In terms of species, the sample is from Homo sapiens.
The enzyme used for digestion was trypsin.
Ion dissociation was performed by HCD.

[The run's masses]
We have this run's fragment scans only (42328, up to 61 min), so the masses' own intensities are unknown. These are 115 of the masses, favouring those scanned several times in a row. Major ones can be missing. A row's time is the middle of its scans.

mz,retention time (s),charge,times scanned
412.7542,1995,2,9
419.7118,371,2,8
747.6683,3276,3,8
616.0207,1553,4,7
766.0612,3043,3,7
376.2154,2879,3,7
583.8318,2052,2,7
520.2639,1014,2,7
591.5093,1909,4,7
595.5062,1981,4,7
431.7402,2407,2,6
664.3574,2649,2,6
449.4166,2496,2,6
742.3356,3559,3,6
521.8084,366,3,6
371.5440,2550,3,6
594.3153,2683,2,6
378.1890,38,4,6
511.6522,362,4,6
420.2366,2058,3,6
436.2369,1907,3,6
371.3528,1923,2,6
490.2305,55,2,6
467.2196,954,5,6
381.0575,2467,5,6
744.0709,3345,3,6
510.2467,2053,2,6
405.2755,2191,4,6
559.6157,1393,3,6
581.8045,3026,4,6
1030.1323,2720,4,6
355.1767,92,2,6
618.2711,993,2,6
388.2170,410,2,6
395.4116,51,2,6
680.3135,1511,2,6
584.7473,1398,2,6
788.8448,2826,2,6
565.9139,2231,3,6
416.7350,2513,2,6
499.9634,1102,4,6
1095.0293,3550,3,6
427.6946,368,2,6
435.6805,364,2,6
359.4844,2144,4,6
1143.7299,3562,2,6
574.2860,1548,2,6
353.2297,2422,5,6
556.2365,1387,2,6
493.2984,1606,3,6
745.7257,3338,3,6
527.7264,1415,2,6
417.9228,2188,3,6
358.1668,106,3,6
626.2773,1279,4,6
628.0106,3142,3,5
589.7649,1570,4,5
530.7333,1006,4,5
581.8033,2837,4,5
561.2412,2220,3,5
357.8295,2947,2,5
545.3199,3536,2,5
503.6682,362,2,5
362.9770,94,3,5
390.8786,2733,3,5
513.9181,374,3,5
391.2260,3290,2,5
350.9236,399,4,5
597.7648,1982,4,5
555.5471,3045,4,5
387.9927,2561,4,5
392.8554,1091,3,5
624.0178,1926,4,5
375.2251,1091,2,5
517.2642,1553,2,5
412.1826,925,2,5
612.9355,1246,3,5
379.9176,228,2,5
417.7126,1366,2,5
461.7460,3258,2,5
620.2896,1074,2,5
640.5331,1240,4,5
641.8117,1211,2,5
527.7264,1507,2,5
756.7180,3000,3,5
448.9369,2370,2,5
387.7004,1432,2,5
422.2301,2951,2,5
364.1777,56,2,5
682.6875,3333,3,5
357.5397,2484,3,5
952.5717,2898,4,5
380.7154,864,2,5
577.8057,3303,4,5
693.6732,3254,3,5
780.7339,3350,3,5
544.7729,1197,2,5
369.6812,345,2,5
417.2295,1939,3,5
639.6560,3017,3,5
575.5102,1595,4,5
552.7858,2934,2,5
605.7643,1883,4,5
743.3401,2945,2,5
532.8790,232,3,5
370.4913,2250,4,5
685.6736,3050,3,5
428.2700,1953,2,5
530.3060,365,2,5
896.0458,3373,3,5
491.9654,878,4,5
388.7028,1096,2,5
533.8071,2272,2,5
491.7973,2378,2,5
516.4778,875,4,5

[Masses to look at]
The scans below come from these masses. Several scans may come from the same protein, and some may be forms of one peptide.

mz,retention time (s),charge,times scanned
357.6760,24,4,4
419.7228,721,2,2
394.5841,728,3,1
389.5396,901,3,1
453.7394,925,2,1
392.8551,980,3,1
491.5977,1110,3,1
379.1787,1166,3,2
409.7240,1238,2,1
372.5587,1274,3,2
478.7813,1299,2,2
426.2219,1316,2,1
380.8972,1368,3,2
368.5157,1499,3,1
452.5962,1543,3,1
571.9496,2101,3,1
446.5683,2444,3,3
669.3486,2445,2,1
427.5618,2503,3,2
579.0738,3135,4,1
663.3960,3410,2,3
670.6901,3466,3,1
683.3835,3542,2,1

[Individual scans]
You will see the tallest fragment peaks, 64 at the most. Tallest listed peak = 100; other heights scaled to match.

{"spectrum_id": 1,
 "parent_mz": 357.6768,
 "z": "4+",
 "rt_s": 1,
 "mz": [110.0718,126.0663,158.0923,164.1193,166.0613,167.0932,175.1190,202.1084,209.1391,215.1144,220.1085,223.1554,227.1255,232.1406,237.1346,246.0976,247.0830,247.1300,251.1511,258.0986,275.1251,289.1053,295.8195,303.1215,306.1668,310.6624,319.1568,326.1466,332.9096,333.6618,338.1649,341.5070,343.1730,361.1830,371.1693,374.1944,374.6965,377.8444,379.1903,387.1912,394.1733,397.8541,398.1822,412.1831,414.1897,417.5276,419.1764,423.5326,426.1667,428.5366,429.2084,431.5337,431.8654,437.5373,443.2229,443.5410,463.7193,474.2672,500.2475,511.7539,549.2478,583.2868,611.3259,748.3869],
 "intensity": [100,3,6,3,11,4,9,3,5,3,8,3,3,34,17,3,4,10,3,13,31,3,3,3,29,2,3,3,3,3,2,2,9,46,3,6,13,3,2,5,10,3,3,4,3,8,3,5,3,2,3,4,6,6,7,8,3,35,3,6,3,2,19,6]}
Peptide call: HHHHHHHHRR
Estimated probability: 0.85
Also possible: none
Peaks accounted for:
imm. H: 110.0718
b2: 275.1251
b3-H2O: 394.1733
a2: 247.1300
y1: 175.1190
y1-NH3: 158.0923
b3: 412.1831
y7-NH3++: 500.2475
b4: 549.2478

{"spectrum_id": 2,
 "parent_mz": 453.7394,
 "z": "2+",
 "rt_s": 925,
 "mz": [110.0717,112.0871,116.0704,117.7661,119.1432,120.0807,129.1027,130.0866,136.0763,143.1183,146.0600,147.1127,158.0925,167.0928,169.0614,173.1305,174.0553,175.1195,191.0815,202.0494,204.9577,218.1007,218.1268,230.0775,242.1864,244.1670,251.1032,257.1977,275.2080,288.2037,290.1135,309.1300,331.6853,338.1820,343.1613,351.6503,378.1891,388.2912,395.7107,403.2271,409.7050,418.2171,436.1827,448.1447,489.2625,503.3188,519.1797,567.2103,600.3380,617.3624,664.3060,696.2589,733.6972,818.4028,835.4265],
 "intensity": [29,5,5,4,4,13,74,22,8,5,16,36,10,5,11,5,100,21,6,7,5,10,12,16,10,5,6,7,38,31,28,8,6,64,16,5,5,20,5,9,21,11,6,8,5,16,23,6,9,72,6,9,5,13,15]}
Peptide call: AW(diox)NDIKK
Estimated probability: 0.90
Also possible: none
Peaks accounted for:
y1-H2O: 129.1027
y5: 617.3624
y2: 275.2080
y1: 147.1127
b2: 290.1135
b4: 519.1797
y1-NH3: 130.0866
y6-NH3++: 409.7050
y3: 388.2912
int(NDI): 343.1613
y4: 503.3188
y6: 835.4265
y6-NH3: 818.4028
y6++: 418.2171
y5-NH3: 600.3380
int(W(diox)ND): 448.1447
y2-H2O: 257.1977

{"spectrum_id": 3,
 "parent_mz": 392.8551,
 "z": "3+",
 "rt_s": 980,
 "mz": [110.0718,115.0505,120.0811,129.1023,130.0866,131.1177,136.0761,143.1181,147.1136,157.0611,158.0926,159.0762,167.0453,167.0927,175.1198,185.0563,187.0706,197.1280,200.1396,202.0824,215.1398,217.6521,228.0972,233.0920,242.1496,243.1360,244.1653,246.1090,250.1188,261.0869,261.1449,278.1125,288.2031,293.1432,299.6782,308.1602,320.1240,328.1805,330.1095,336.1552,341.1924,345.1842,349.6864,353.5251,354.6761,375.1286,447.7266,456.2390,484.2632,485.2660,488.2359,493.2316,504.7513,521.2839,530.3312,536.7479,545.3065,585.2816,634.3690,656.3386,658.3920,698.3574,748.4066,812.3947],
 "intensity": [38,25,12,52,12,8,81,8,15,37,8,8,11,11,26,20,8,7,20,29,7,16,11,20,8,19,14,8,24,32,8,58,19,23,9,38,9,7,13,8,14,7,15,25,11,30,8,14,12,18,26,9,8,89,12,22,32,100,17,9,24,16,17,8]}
Peptide call: SNYNLPM(ox)H(cam)K
Estimated probability: 0.70
Also possible: SNYNLP(ox)MH(cam)K 0.05
Same sequence; the site is what is uncertain.
Peaks accounted for, assuming the first:
y4: 585.2816
y4-CH4SO: 521.2839
imm. Y: 136.0761
y1-H2O: 129.1023
imm. H: 110.0718
b2: 202.0824
y3: 488.2359
y4++: 293.1432
y8-NH3++: 536.7479
b2-NH3: 185.0563
y6-CH4SO: 748.4066
y5-CH4SO: 634.3690
y5: 698.3574
y5++: 349.6864
y1: 147.1136
y2: 341.1924
y1-NH3: 130.0866
y6: 812.3947
y4-CH4SO++: 261.1449

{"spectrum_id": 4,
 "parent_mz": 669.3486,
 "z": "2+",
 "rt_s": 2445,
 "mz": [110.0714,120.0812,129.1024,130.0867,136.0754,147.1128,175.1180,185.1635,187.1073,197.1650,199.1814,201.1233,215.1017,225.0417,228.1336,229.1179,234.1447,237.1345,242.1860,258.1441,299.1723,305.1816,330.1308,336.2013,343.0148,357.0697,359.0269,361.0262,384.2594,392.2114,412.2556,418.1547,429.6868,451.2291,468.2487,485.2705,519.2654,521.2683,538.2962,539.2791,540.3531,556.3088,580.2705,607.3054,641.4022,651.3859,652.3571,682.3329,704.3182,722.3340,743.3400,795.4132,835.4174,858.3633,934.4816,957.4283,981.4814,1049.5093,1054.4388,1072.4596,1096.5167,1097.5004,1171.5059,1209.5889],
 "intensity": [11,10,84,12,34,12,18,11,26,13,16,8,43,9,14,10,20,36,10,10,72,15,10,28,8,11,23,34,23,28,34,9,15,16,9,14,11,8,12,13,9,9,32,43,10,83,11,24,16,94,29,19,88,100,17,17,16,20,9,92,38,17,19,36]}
Peptide call: KLDE(cam)LYGTWR
Estimated probability: 0.40
Also possible: none
Peaks accounted for:
y8: 1096.5167
y9: 1209.5889
imm. Y: 136.0754
y5: 682.3329
y6: 795.4132
y1: 175.1180
y7: 981.4814
y4: 519.2654
b2: 242.1860

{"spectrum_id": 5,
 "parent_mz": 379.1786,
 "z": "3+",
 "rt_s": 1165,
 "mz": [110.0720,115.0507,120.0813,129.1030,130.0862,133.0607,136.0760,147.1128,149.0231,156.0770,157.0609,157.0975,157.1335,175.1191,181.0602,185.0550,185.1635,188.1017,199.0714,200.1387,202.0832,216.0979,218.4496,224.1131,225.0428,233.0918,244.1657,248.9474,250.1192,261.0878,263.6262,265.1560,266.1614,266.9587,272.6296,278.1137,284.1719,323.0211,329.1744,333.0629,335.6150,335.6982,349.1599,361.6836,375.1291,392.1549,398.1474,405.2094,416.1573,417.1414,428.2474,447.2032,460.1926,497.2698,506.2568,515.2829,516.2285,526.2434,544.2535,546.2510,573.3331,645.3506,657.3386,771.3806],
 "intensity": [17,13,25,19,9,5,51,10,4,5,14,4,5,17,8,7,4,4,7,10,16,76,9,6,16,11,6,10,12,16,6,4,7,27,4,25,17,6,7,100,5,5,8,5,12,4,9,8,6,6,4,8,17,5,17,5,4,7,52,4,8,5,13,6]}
Peptide call: SNYNLPM(diox)HK
Estimated probability: 0.90
Also possible: none
Peaks accounted for:
y4: 544.2535
imm. Y: 136.0760
y1-H2O: 129.1030
imm. H: 110.0720
y2: 284.1719
b2: 202.0832
y5: 657.3386
y1: 147.1128
int(PM(diox)H): 398.1474
y1-NH3: 130.0862
y3: 447.2032
y4-H2O: 526.2434
y2-H2O: 266.1614
b2-NH3: 185.0550
y5++: 329.1744
y6: 771.3806
y8-NH3++: 516.2285
int(NYN): 392.1549
y4++: 272.6296

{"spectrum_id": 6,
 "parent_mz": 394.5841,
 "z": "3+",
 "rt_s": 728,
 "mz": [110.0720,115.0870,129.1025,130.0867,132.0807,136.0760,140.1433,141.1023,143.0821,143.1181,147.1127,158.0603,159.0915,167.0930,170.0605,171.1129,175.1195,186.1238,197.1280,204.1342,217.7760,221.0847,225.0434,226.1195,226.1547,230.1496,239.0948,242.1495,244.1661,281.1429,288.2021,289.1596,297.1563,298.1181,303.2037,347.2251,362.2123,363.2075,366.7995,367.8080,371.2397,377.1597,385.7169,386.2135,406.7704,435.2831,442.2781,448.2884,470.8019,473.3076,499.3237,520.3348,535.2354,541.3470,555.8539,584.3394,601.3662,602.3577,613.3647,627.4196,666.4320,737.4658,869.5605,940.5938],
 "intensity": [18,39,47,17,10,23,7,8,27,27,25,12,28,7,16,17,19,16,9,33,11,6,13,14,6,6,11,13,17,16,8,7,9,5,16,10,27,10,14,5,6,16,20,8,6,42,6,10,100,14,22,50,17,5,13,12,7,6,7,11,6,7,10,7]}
Peptide call: AAVAGK(cam)KPVVGK
Estimated probability: 0.75
Also possible: AAVAGKK(cam)PVVGK 0.10
Same sequence; the site is what is uncertain.
Peaks accounted for, assuming the first:
y9++: 470.8019
y10++: 520.3348
y1-H2O: 129.1025
y8++: 435.2831
a2: 115.0870
y2: 204.1342
int(AV-CO): 143.1181
b2: 143.0821
y1: 147.1127
y5: 499.3237
y1-NH3: 130.0867
int(AV): 171.1129
y3: 303.2037
y2-H2O: 186.1238
b3: 242.1495
y11++: 555.8539
y6: 627.4196
y8: 869.5605
y10+++: 347.2251
int(PV): 197.1280
y9: 940.5938
int(KP): 226.1547
int(AGK(cam)K): 442.2781
y7++: 406.7704
int(GK(cam)K): 371.2397

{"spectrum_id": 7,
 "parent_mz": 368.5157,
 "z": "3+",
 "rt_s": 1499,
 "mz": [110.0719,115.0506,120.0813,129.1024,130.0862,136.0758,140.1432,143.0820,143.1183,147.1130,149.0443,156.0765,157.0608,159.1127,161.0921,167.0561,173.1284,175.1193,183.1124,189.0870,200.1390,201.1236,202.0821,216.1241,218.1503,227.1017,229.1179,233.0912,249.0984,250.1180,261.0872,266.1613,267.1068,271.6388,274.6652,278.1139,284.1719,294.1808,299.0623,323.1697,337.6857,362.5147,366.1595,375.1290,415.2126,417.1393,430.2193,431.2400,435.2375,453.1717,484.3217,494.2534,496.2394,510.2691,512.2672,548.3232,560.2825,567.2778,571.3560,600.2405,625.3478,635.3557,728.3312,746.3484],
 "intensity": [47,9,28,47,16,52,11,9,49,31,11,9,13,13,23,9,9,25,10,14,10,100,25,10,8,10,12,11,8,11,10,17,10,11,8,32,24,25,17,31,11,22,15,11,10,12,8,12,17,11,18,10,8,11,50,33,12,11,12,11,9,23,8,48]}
Compared with scan 5, the neutral mass is about 31.99 Da lighter. Shared peaks include that scan's b2, y1 and y2. Shifted by that mass: scan 5's y3 to 415.2126, y4 to 512.2672, y5 to 625.3478.
Peptide call: SNYNLPMHK
Estimated probability: 0.99
Also possible: none
Peaks accounted for:
imm. Y: 136.0758
y4: 512.2672
imm. H: 110.0719
y1-H2O: 129.1024
y1: 147.1130
b2: 202.0821
y2: 284.1719
precursor-H2O+++: 362.5147
y2-H2O: 266.1613
y1-NH3: 130.0862
int(PMH): 366.1595
y3: 415.2126
y4-H2O: 494.2534
y5: 625.3478

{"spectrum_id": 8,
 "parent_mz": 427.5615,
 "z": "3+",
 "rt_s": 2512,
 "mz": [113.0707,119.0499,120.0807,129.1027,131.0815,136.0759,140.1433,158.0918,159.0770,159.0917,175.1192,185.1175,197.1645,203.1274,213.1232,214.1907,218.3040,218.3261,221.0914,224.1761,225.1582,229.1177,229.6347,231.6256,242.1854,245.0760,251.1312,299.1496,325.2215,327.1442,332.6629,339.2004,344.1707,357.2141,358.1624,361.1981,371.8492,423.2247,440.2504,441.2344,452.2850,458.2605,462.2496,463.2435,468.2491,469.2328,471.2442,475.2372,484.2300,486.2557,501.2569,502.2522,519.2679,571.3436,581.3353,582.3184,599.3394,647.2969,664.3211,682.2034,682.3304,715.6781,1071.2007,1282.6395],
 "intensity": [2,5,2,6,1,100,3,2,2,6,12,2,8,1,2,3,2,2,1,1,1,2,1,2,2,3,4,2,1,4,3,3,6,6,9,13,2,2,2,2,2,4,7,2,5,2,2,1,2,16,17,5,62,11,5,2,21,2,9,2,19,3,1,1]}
Peptide call: KLDELYGTWR
Estimated probability: 0.99
Also possible: none
Peaks accounted for:
imm. Y: 136.0759
y4: 519.2679
b5: 599.3394
y5: 682.3304
y4-H2O: 501.2569
b4: 486.2557
y2: 361.1981
y1: 175.1192
a5: 571.3436
int(LDE): 358.1624
y5-H2O: 664.3211
y3: 462.2496
y2-NH3: 344.1707
b3: 357.2141
imm. W: 159.0917
b4-H2O: 468.2491
b5-H2O: 581.3353
y4-H2O++: 251.1312
a4: 458.2605
int(DE): 245.0760
a2: 214.1907
y5-H2O++: 332.6629
b3-H2O: 339.2004
y3++: 231.6256
b4-NH3: 469.2328
int(GT): 159.0770
b5-NH3: 582.3184
b2: 242.1854
int(LD): 229.1177
int(LDEL): 471.2442
y1-NH3: 158.0918
int(GT-CO): 131.0815
b2-NH3: 225.1582
int(YG): 221.0914
b2-H2O: 224.1761

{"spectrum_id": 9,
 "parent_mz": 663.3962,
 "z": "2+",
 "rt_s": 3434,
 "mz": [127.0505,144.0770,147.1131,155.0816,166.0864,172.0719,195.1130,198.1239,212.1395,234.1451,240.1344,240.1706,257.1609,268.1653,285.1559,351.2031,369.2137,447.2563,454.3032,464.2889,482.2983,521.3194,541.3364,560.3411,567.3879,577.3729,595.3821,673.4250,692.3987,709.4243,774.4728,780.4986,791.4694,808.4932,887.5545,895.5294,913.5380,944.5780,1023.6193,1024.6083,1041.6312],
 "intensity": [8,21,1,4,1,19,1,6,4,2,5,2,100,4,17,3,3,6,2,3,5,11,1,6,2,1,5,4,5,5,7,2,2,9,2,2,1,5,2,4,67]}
Peptide call: (cam)-NIPGITLLNVSK
Estimated probability: 0.90
Also possible: none
Peaks accounted for:
a2: 257.1609
y10: 1041.6312
a1: 144.0770
b1: 172.0719
b2: 285.1559
y10++: 521.3194
y7: 774.4728
y4: 447.2563
y5: 560.3411
int(PGITL): 482.2983
int(PGITLL): 595.3821
y9: 944.5780
int(PG): 155.0816
int(IPG): 268.1653
y10-NH3: 1024.6083
y6: 673.4250
int(PGIT): 369.2137
y2: 234.1451
y10-H2O: 1023.6193
y8: 887.5545
y1: 147.1131

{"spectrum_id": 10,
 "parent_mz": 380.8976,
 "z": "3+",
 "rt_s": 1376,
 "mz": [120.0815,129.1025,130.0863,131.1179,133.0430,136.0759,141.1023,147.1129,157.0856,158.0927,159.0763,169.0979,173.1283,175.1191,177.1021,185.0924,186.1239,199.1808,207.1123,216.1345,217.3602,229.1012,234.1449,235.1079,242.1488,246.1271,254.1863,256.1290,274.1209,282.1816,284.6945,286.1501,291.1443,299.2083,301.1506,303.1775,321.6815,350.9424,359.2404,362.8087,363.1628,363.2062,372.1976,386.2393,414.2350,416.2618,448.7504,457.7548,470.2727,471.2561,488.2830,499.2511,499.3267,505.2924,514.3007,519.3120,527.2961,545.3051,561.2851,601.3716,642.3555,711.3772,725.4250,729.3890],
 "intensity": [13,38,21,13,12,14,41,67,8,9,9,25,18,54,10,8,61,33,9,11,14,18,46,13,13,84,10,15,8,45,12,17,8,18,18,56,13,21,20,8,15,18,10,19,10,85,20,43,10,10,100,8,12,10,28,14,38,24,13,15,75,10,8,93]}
Peptide call: ILK(cam)SPEIQR
Estimated probability: 0.85
Also possible: none
Peaks accounted for:
y6: 729.3890
y3: 416.2618
y5: 642.3555
y2: 303.1775
y1: 175.1191
y7++: 457.7548
y4-H2O: 527.2961
a2: 199.1808
y8++: 514.3007
y4: 545.3051
y7-H2O++: 448.7504
int(LK(cam)S): 386.2393
y2-NH3: 286.1501
y5++: 321.6815
b4: 499.3267
y6-H2O: 711.3772
y8-H2O++: 505.2924
y1-NH3: 158.0927
b6: 725.4250
int(K(cam)SPE): 499.2511

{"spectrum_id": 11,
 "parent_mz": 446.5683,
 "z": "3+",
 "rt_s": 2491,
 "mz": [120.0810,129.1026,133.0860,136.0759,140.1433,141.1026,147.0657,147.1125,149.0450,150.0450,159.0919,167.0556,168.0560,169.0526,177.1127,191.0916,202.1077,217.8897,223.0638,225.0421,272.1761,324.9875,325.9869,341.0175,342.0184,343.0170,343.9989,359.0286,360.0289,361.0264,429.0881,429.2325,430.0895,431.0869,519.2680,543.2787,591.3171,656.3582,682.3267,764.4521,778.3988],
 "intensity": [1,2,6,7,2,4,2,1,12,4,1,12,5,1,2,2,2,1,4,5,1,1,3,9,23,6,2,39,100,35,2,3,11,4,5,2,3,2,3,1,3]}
Peptide call: KLDE(cam)LYGTWR
Estimated probability: 0.15
Also possible: KLD(cam)ELYGTWR 0.15
Same sequence; the site is what is uncertain.
Peaks accounted for, assuming the first:
imm. Y: 136.0759
y4: 519.2680
y6-NH3: 778.3988
y5: 682.3267
b4: 543.2787
b5: 656.3582
imm. W: 159.0919

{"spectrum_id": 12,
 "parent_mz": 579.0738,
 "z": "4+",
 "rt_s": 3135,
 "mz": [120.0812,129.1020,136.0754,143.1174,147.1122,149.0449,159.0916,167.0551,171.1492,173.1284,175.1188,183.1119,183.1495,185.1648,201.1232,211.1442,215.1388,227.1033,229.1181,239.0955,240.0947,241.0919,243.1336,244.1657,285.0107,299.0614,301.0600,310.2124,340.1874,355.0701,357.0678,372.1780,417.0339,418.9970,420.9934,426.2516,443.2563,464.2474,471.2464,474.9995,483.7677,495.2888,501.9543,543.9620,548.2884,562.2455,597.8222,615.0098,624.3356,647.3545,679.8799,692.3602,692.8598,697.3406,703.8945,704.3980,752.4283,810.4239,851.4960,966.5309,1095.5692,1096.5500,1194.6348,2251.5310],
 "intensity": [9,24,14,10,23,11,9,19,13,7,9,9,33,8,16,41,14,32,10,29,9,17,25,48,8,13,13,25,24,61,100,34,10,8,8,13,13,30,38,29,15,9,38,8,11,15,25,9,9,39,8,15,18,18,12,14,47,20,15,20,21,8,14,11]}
Peptide call: IEEVPELPLVVEDKVEGYKK
Estimated probability: 0.99
Also possible: none
Peaks accounted for:
y13++: 752.4283
y11++: 647.3545
b4: 471.2464
y13+++: 501.9543
b3: 372.1780
int(PLV): 310.2124
y10++: 597.8222
b2: 243.1336
y1-H2O: 129.1020
int(PEL): 340.1874
y1: 147.1122
y9: 1095.5692
b7: 810.4239
y8: 966.5309
b6: 697.3406
y8++: 483.7677
y7: 851.4960
a2: 215.1388
imm. Y: 136.0754
y10: 1194.6348
y12++ 13C: 704.3980
y7++: 426.2516
y12++: 703.8945
y9++: 548.2884
y16+++: 615.0098
y5: 624.3356
y4: 495.2888

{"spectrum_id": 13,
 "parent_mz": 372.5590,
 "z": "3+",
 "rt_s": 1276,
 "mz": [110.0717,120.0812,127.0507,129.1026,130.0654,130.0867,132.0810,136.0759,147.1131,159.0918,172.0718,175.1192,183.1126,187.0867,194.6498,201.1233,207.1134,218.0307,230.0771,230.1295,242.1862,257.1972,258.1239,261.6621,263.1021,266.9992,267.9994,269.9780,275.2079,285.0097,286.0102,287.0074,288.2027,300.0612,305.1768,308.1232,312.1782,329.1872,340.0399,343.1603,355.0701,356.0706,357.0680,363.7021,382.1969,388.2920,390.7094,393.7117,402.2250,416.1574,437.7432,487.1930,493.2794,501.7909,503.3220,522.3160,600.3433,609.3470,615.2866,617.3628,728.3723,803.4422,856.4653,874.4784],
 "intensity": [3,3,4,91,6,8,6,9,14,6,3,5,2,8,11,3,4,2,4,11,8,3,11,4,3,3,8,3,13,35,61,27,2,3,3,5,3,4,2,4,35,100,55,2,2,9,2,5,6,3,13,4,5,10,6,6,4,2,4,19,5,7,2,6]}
Compared with scan 2, this peptide measures about 209.19 Da heavier. The peaks in common include that scan's y1, y2, y3, y4 and y5. Moved by the same mass: that scan's b4 to 728.3723 (b6 here).
Peptide call: LKAWNDIKK
Estimated probability: 0.99
Also possible: none
Peaks accounted for:
y1-H2O: 129.1026
y5: 617.3628
y1: 147.1131
y2: 275.2079
y7++: 437.7432
y3++: 194.6498
y8++: 501.7909
y3: 388.2920
y1-NH3: 130.0867
b2: 242.1862
y6: 803.4422
y6++: 402.2250
y4: 503.3220
y7: 874.4784
imm. W: 159.0918
y6-NH3++: 393.7117
b6: 728.3723
y8-NH3++: 493.2794
int(AWND): 487.1930
int(NDI): 343.1603
y2-H2O: 257.1972
int(WND): 416.1574
y7-H2O: 856.4653

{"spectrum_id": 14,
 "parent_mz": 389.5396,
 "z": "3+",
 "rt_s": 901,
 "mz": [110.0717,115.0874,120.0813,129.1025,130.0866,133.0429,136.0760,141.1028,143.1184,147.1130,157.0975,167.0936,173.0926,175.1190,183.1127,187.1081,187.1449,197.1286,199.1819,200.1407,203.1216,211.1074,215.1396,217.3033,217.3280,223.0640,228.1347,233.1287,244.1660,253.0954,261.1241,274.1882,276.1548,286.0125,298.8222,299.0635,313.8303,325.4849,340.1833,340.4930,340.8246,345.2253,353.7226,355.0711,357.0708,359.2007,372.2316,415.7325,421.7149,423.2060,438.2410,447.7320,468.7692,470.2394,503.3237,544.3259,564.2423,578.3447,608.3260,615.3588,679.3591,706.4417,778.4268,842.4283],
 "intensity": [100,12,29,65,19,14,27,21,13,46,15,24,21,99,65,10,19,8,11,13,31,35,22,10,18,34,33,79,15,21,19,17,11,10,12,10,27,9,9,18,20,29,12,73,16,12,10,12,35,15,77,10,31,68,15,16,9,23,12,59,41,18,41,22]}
Peptide call: LNPYAK(cam)TM(ox)R
Estimated probability: 0.75
Also possible: none
Peaks accounted for:
y1: 175.1190
y7-CH4SO++: 438.2410
y7++: 470.2394
y5-CH4SO: 615.3588
y6-CH4SO: 778.4268
y5: 679.3591
b2-NH3: 211.1074
y6++: 421.7149
b2: 228.1347
imm. Y: 136.0760
y7+++: 313.8303
y6: 842.4283
y4-CH4SO: 544.3259
y3: 423.2060
a2: 200.1407
y4: 608.3260
y5++: 340.1833

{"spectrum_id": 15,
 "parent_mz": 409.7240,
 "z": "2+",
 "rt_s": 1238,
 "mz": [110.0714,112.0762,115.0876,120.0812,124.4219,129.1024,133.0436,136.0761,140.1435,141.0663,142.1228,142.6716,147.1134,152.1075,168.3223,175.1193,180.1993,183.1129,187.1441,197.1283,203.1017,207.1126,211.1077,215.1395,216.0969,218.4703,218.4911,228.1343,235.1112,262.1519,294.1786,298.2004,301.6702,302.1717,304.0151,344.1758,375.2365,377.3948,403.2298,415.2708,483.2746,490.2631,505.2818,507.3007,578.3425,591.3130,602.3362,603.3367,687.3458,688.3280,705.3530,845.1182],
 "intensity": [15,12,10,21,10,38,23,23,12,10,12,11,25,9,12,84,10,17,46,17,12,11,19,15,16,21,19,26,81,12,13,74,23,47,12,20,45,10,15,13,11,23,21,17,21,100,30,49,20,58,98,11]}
Peptide call: INTDLSR
Estimated probability: 0.99
Also possible: none
Peaks accounted for:
y5: 591.3130
y6: 705.3530
y1: 175.1193
y6-NH3: 688.3280
y3: 375.2365
b2: 228.1343
y4: 490.2631
y6-H2O++: 344.1758
y6-H2O: 687.3458
b2-NH3: 211.1077
y2: 262.1519

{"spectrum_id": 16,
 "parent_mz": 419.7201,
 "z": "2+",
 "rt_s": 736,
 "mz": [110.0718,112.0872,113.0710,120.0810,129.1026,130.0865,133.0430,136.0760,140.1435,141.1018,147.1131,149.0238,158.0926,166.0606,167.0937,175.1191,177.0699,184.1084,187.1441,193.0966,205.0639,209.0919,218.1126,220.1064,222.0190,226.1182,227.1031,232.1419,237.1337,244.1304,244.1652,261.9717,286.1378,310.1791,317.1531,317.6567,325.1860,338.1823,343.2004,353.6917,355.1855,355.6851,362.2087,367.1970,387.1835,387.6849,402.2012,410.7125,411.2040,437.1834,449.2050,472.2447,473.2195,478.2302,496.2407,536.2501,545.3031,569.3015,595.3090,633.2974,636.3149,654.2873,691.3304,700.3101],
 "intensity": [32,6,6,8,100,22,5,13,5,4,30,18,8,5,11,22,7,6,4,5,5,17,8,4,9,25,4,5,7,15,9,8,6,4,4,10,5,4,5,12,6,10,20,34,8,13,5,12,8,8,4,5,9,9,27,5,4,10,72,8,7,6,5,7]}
Peptide call: DKVEGYK
Estimated probability: 0.99
Also possible: none
Peaks accounted for:
y1-H2O: 129.1026
y5: 595.3090
y3: 367.1970
y1: 147.1131
y4: 496.2407
b2-H2O: 226.1182
y1-NH3: 130.0865
y6++: 362.2087
b2: 244.1304
imm. Y: 136.0760
y6-NH3++: 353.6917
precursor-H2O++: 410.7125
y4-H2O: 478.2302
precursor-NH3++: 411.2040
b4: 472.2447
b3: 343.2004
b3-H2O: 325.1860
y2: 310.1791
int(VEGY): 449.2050
b2-NH3: 227.1031

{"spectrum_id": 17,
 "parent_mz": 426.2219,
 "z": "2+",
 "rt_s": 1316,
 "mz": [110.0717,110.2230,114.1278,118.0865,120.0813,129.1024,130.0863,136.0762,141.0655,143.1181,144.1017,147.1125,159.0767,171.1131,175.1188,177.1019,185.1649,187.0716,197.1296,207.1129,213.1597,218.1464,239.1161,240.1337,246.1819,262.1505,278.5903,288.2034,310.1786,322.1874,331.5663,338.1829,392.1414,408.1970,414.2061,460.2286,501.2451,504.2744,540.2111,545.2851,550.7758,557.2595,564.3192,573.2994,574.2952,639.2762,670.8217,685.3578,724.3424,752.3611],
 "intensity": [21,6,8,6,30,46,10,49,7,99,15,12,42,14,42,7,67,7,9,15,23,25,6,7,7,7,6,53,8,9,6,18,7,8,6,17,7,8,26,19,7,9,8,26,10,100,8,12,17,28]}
Peptide call: VLVDM(diox)SR
Estimated probability: 0.90
Also possible: none
Peaks accounted for:
y5: 639.2762
a2: 185.1649
y1: 175.1188
y6: 752.3611
y4: 540.2111
b2: 213.1597
y2: 262.1505

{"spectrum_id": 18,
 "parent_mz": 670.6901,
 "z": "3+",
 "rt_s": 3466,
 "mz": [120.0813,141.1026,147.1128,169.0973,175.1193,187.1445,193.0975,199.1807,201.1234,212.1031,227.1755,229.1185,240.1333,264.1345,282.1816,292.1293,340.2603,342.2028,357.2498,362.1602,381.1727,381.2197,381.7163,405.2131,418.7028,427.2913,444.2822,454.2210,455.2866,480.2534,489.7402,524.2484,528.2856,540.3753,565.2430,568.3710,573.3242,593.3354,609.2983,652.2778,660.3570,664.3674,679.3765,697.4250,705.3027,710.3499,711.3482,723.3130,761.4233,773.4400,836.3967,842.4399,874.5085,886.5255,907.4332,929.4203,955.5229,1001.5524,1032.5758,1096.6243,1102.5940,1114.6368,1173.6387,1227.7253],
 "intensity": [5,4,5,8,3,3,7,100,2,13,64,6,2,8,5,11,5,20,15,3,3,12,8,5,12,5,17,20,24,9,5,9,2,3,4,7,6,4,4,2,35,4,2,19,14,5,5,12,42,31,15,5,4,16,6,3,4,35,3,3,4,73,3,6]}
Peptide call: (cam)-YAIC(cam)SALAASALPALVM(ox)SK
Estimated probability: 0.70
Also possible: none
Peaks accounted for:
y7: 761.4233
y7-CH4SO: 697.4250
b7: 836.3967
b6-H2O: 705.3027
y7++: 381.2197
b6: 723.3130
b2: 292.1293
y4: 480.2534
a2: 264.1345
a1: 193.0975
b8: 907.4332
int(ALP): 282.1816
y1: 147.1128
b3: 405.2131
y8: 874.5085
b4: 565.2430
y6: 664.3674
y5: 593.3354
y10: 1032.5758
b5: 652.2778
int(PALVM(ox)): 528.2856

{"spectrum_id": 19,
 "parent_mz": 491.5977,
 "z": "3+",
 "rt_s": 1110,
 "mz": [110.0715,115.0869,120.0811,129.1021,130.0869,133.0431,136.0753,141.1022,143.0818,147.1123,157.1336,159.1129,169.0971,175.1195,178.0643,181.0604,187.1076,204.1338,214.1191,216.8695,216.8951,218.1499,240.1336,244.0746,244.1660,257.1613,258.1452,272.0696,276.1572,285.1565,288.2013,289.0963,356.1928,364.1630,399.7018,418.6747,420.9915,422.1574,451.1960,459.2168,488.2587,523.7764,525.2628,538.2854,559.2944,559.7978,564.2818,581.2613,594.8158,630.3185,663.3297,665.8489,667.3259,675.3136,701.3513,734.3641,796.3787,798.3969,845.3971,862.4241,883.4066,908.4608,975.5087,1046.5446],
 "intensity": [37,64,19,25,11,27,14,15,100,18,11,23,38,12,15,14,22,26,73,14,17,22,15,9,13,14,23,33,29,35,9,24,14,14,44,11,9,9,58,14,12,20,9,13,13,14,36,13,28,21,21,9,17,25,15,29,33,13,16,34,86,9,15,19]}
Peptide call: AAAAAAALQAK(cam)SDEK
Estimated probability: 0.40
Also possible: AAAAAAALQAKSD(cam)EK 0.30
Same sequence; the site is what is uncertain.
Peaks accounted for, assuming the first:
b2: 143.0818
b3: 214.1191
a2: 115.0869
b4: 285.1565
y7: 862.4241
y2: 276.1572
y6: 734.3641
y11++: 594.8158
y1-H2O: 129.1021
y2-H2O: 258.1452
y5: 663.3297
y9++: 523.7764
y9: 1046.5446
y1: 147.1123
y7-NH3: 845.3971
y8: 975.5087
b5: 356.1928
int(AK(cam)SD): 459.2168
a4: 257.1613
y10++ 13C: 559.7978
y10++: 559.2944
y8++: 488.2587
y1-NH3: 130.0869
y13++: 665.8489

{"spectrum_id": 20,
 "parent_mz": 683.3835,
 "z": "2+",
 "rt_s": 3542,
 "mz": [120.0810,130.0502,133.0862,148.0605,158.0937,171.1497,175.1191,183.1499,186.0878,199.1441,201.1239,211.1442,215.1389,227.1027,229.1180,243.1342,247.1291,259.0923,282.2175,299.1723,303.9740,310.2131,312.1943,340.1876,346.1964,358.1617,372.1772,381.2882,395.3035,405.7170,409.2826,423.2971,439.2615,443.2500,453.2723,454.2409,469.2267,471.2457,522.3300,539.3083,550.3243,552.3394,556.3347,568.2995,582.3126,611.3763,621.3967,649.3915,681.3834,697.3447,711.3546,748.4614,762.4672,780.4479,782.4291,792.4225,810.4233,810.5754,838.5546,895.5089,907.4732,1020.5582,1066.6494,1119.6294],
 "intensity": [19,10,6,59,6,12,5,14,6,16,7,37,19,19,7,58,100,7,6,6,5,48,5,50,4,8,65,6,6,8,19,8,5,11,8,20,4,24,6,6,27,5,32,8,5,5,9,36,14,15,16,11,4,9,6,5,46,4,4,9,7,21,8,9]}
Relative to scan 12, this peptide measures about 947.51 Da lighter. Recurring here: scan 12's b2, b3, b4, b6 and b7. Moved by the same mass: scan 12's y9 to 148.0605 (y1 here).
Peptide call: IEEVPELPLVVE
Estimated probability: 0.99
Also possible: none
Peaks accounted for:
y2: 247.1291
b3: 372.1772
y1: 148.0605
b2: 243.1342
int(PEL): 340.1876
int(PLV): 310.2131
b7: 810.4233
int(LP): 211.1442
int(PELPLV): 649.3915
y5: 556.3347
int(PELPL): 550.3243
b4: 471.2457
b9: 1020.5582
int(PLVV): 409.2826
a2: 215.1389
int(PE): 227.1027
int(VV): 199.1441
b6: 697.3447
int(LP-CO): 183.1499
int(VV-CO): 171.1497
a4: 443.2500
y1-H2O: 130.0502
y8: 895.5089
b10: 1119.6294
y7-H2O: 780.4479
int(EEV): 358.1617
int(LPLV): 423.2971
b5: 568.2995
int(ELPL): 453.2723
y2-H2O: 229.1180
int(EE): 259.0923
b8: 907.4732
a7: 782.4291
b7-H2O: 792.4225
y3: 346.1964

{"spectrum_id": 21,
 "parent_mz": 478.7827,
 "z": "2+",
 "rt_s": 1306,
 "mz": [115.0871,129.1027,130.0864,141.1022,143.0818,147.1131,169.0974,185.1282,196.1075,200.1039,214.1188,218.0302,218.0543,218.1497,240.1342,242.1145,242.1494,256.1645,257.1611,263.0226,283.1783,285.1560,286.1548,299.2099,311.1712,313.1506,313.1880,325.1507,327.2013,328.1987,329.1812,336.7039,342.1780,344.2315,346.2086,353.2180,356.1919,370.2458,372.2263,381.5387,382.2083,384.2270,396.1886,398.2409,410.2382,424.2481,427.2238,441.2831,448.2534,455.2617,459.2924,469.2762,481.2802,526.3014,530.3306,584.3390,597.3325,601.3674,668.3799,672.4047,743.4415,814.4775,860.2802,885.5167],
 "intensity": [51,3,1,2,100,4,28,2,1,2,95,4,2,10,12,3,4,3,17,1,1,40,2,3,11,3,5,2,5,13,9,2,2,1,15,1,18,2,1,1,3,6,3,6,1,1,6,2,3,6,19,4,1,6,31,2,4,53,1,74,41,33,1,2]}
Peptide call: AAAAAAALQAK
Estimated probability: 0.99
Also possible: none
Peaks accounted for:
b2: 143.0818
b3: 214.1188
y7: 672.4047
y6: 601.3674
a2: 115.0871
y8: 743.4415
b4: 285.1560
y9: 814.4775
y5: 530.3306
y4: 459.2924
b5: 356.1919
a4: 257.1611
y3: 346.2086
y3-H2O: 328.1987
y2: 218.1497
y3-NH3: 329.1812
int(AALQ): 384.2270
int(AAAL): 327.2013
int(ALQ): 313.1880
y1: 147.1131
int(LQ): 242.1494
int(AAL): 256.1645
y1-H2O: 129.1027
y10: 885.5167
y7++: 336.7039
y6-NH3: 584.3390
int(AL): 185.1282
int(QA): 200.1039
y4-H2O: 441.2831
y8++: 372.2263
b3-H2O: 196.1075
y1-NH3: 130.0864

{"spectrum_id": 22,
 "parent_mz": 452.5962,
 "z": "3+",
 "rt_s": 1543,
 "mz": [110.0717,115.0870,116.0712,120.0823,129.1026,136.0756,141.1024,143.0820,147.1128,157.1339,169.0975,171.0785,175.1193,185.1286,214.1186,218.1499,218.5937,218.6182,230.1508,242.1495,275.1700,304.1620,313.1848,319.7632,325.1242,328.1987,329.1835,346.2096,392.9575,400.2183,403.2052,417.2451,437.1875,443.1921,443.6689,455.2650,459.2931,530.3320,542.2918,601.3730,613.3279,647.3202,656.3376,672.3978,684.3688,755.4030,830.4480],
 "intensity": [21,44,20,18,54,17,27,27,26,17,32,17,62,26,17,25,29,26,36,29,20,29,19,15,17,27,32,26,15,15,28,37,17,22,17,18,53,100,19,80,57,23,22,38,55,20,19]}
Peptide call: (cam)-VDKAAAAAAALQAK
Estimated probability: 0.35
Also possible: VDK(cam)AAAAAAALQAK 0.20; VD(cam)KAAAAAAALQAK 0.15
Same sequence; the site is what is uncertain.
Peaks accounted for, assuming the first:
y5: 530.3320
y6: 601.3730
b6: 613.3279
b7: 684.3688
a1: 129.1026
y4: 459.2931
int(AA-CO): 115.0870
y7: 672.3978
y4++: 230.1508
y3-NH3: 329.1835
int(LQ): 242.1495
int(AA): 143.0820
y7-NH3++: 328.1987
int(AL): 185.1286
y3: 346.2096
y1: 147.1128
y2: 218.1499
b8: 755.4030
b5: 542.2918
int(ALQ): 313.1848
int(AL-CO): 157.1339
int(AAA): 214.1186
b3: 400.2183

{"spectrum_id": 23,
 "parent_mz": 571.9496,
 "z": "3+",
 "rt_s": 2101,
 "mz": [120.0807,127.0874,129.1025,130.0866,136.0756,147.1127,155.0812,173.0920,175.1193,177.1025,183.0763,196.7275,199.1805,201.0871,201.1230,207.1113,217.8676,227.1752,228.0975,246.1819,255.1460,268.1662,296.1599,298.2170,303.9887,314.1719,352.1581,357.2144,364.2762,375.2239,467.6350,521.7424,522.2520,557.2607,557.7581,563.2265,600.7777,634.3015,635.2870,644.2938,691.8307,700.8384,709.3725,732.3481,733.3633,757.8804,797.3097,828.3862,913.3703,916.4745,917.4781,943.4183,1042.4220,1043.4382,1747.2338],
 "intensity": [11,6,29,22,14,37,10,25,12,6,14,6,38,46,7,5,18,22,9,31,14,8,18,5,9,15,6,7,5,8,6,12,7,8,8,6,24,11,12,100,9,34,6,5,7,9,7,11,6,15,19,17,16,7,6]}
Peptide call: EALLSSAVDH(cam)GSDEVK
Estimated probability: 0.65
Also possible: EALLSSAVDHGSD(cam)EVK 0.10
Same sequence; the site is what is uncertain.
Peaks accounted for, assuming the first:
y12++: 644.2938
b2: 201.0871
int(LL-CO): 199.1805
y1: 147.1127
y13++: 700.8384
y2: 246.1819
y1-H2O: 129.1025
a2: 173.0920
y11++: 600.7777
y1-NH3: 130.0866
int(LL): 227.1752
b3-H2O: 296.1599
y8: 943.4183
b3: 314.1719
b2-H2O: 183.0763
y9++: 521.7424
y12-H2O++: 635.2870
y7: 828.3862
y6: 634.3015
y13-H2O++: 691.8307
y10++ 13C: 557.7581
y10++: 557.2607
y3: 375.2239
int(LS): 201.1230
y3-H2O: 357.2144

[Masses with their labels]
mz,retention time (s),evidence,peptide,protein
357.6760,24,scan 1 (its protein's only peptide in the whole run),HHHHHHHHRR,BEAN1 (rests on one peptide)
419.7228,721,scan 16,DKVEGYK,RPL4
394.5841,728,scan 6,AAVAGK(cam)KPVVGK (site uncertain),RPL4
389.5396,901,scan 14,LNPYAK(cam)TM(ox)R (uncertain),"RPL4, if the peptide is right"
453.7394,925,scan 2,AW(diox)NDIKK,RPL4
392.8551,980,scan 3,SNYNLPM(ox)H(cam)K (uncertain),"RPL4, if the peptide is right"
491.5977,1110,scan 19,AAAAAAALQAK(cam)SDEK (only a guess),"RPL4, if the peptide is right"
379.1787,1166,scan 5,SNYNLPM(diox)HK,RPL4
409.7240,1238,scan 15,INTDLSR,RPL4
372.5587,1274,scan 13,LKAWNDIKK,RPL4
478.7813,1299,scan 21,AAAAAAALQAK,RPL4
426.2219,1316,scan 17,VLVDM(diox)SR,CCT2
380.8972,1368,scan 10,ILK(cam)SPEIQR,RPL4
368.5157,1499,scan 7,SNYNLPMHK,RPL4
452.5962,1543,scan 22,(cam)-VDKAAAAAAALQAK (only a guess),"RPL4, if the peptide is right"
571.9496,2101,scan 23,EALLSSAVDH(cam)GSDEVK (uncertain),"CCT2, if the peptide is right"
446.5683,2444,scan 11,KLDE(cam)LYGTWR (only a guess),"RPL4, if the peptide is right"
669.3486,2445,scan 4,KLDE(cam)LYGTWR (only a guess),"RPL4, if the peptide is right"
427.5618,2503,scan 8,KLDELYGTWR,RPL4
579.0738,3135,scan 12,IEEVPELPLVVEDKVEGYKK,RPL4
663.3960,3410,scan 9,(cam)-NIPGITLLNVSK,RPL4
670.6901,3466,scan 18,(cam)-YAIC(cam)SALAASALPALVM(ox)SK (uncertain),"RPL4, if the peptide is right"
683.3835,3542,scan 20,IEEVPELPLVVE,RPL4

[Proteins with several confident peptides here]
- Scans 2, 5, 6, 7, 8, 9, 10, 12, 13, 15, 16, 20 and 21: 12 peptides of Large ribosomal subunit protein uL4 (RPL4, P36578). These scans cover residues 144-163, 174-182, 223-234, 259-268, 275-283, 285-300, 354-364 and 369-380 of its 427 residues. Scans 3, 4, 11, 14, 18, 19 and 22 may belong here too.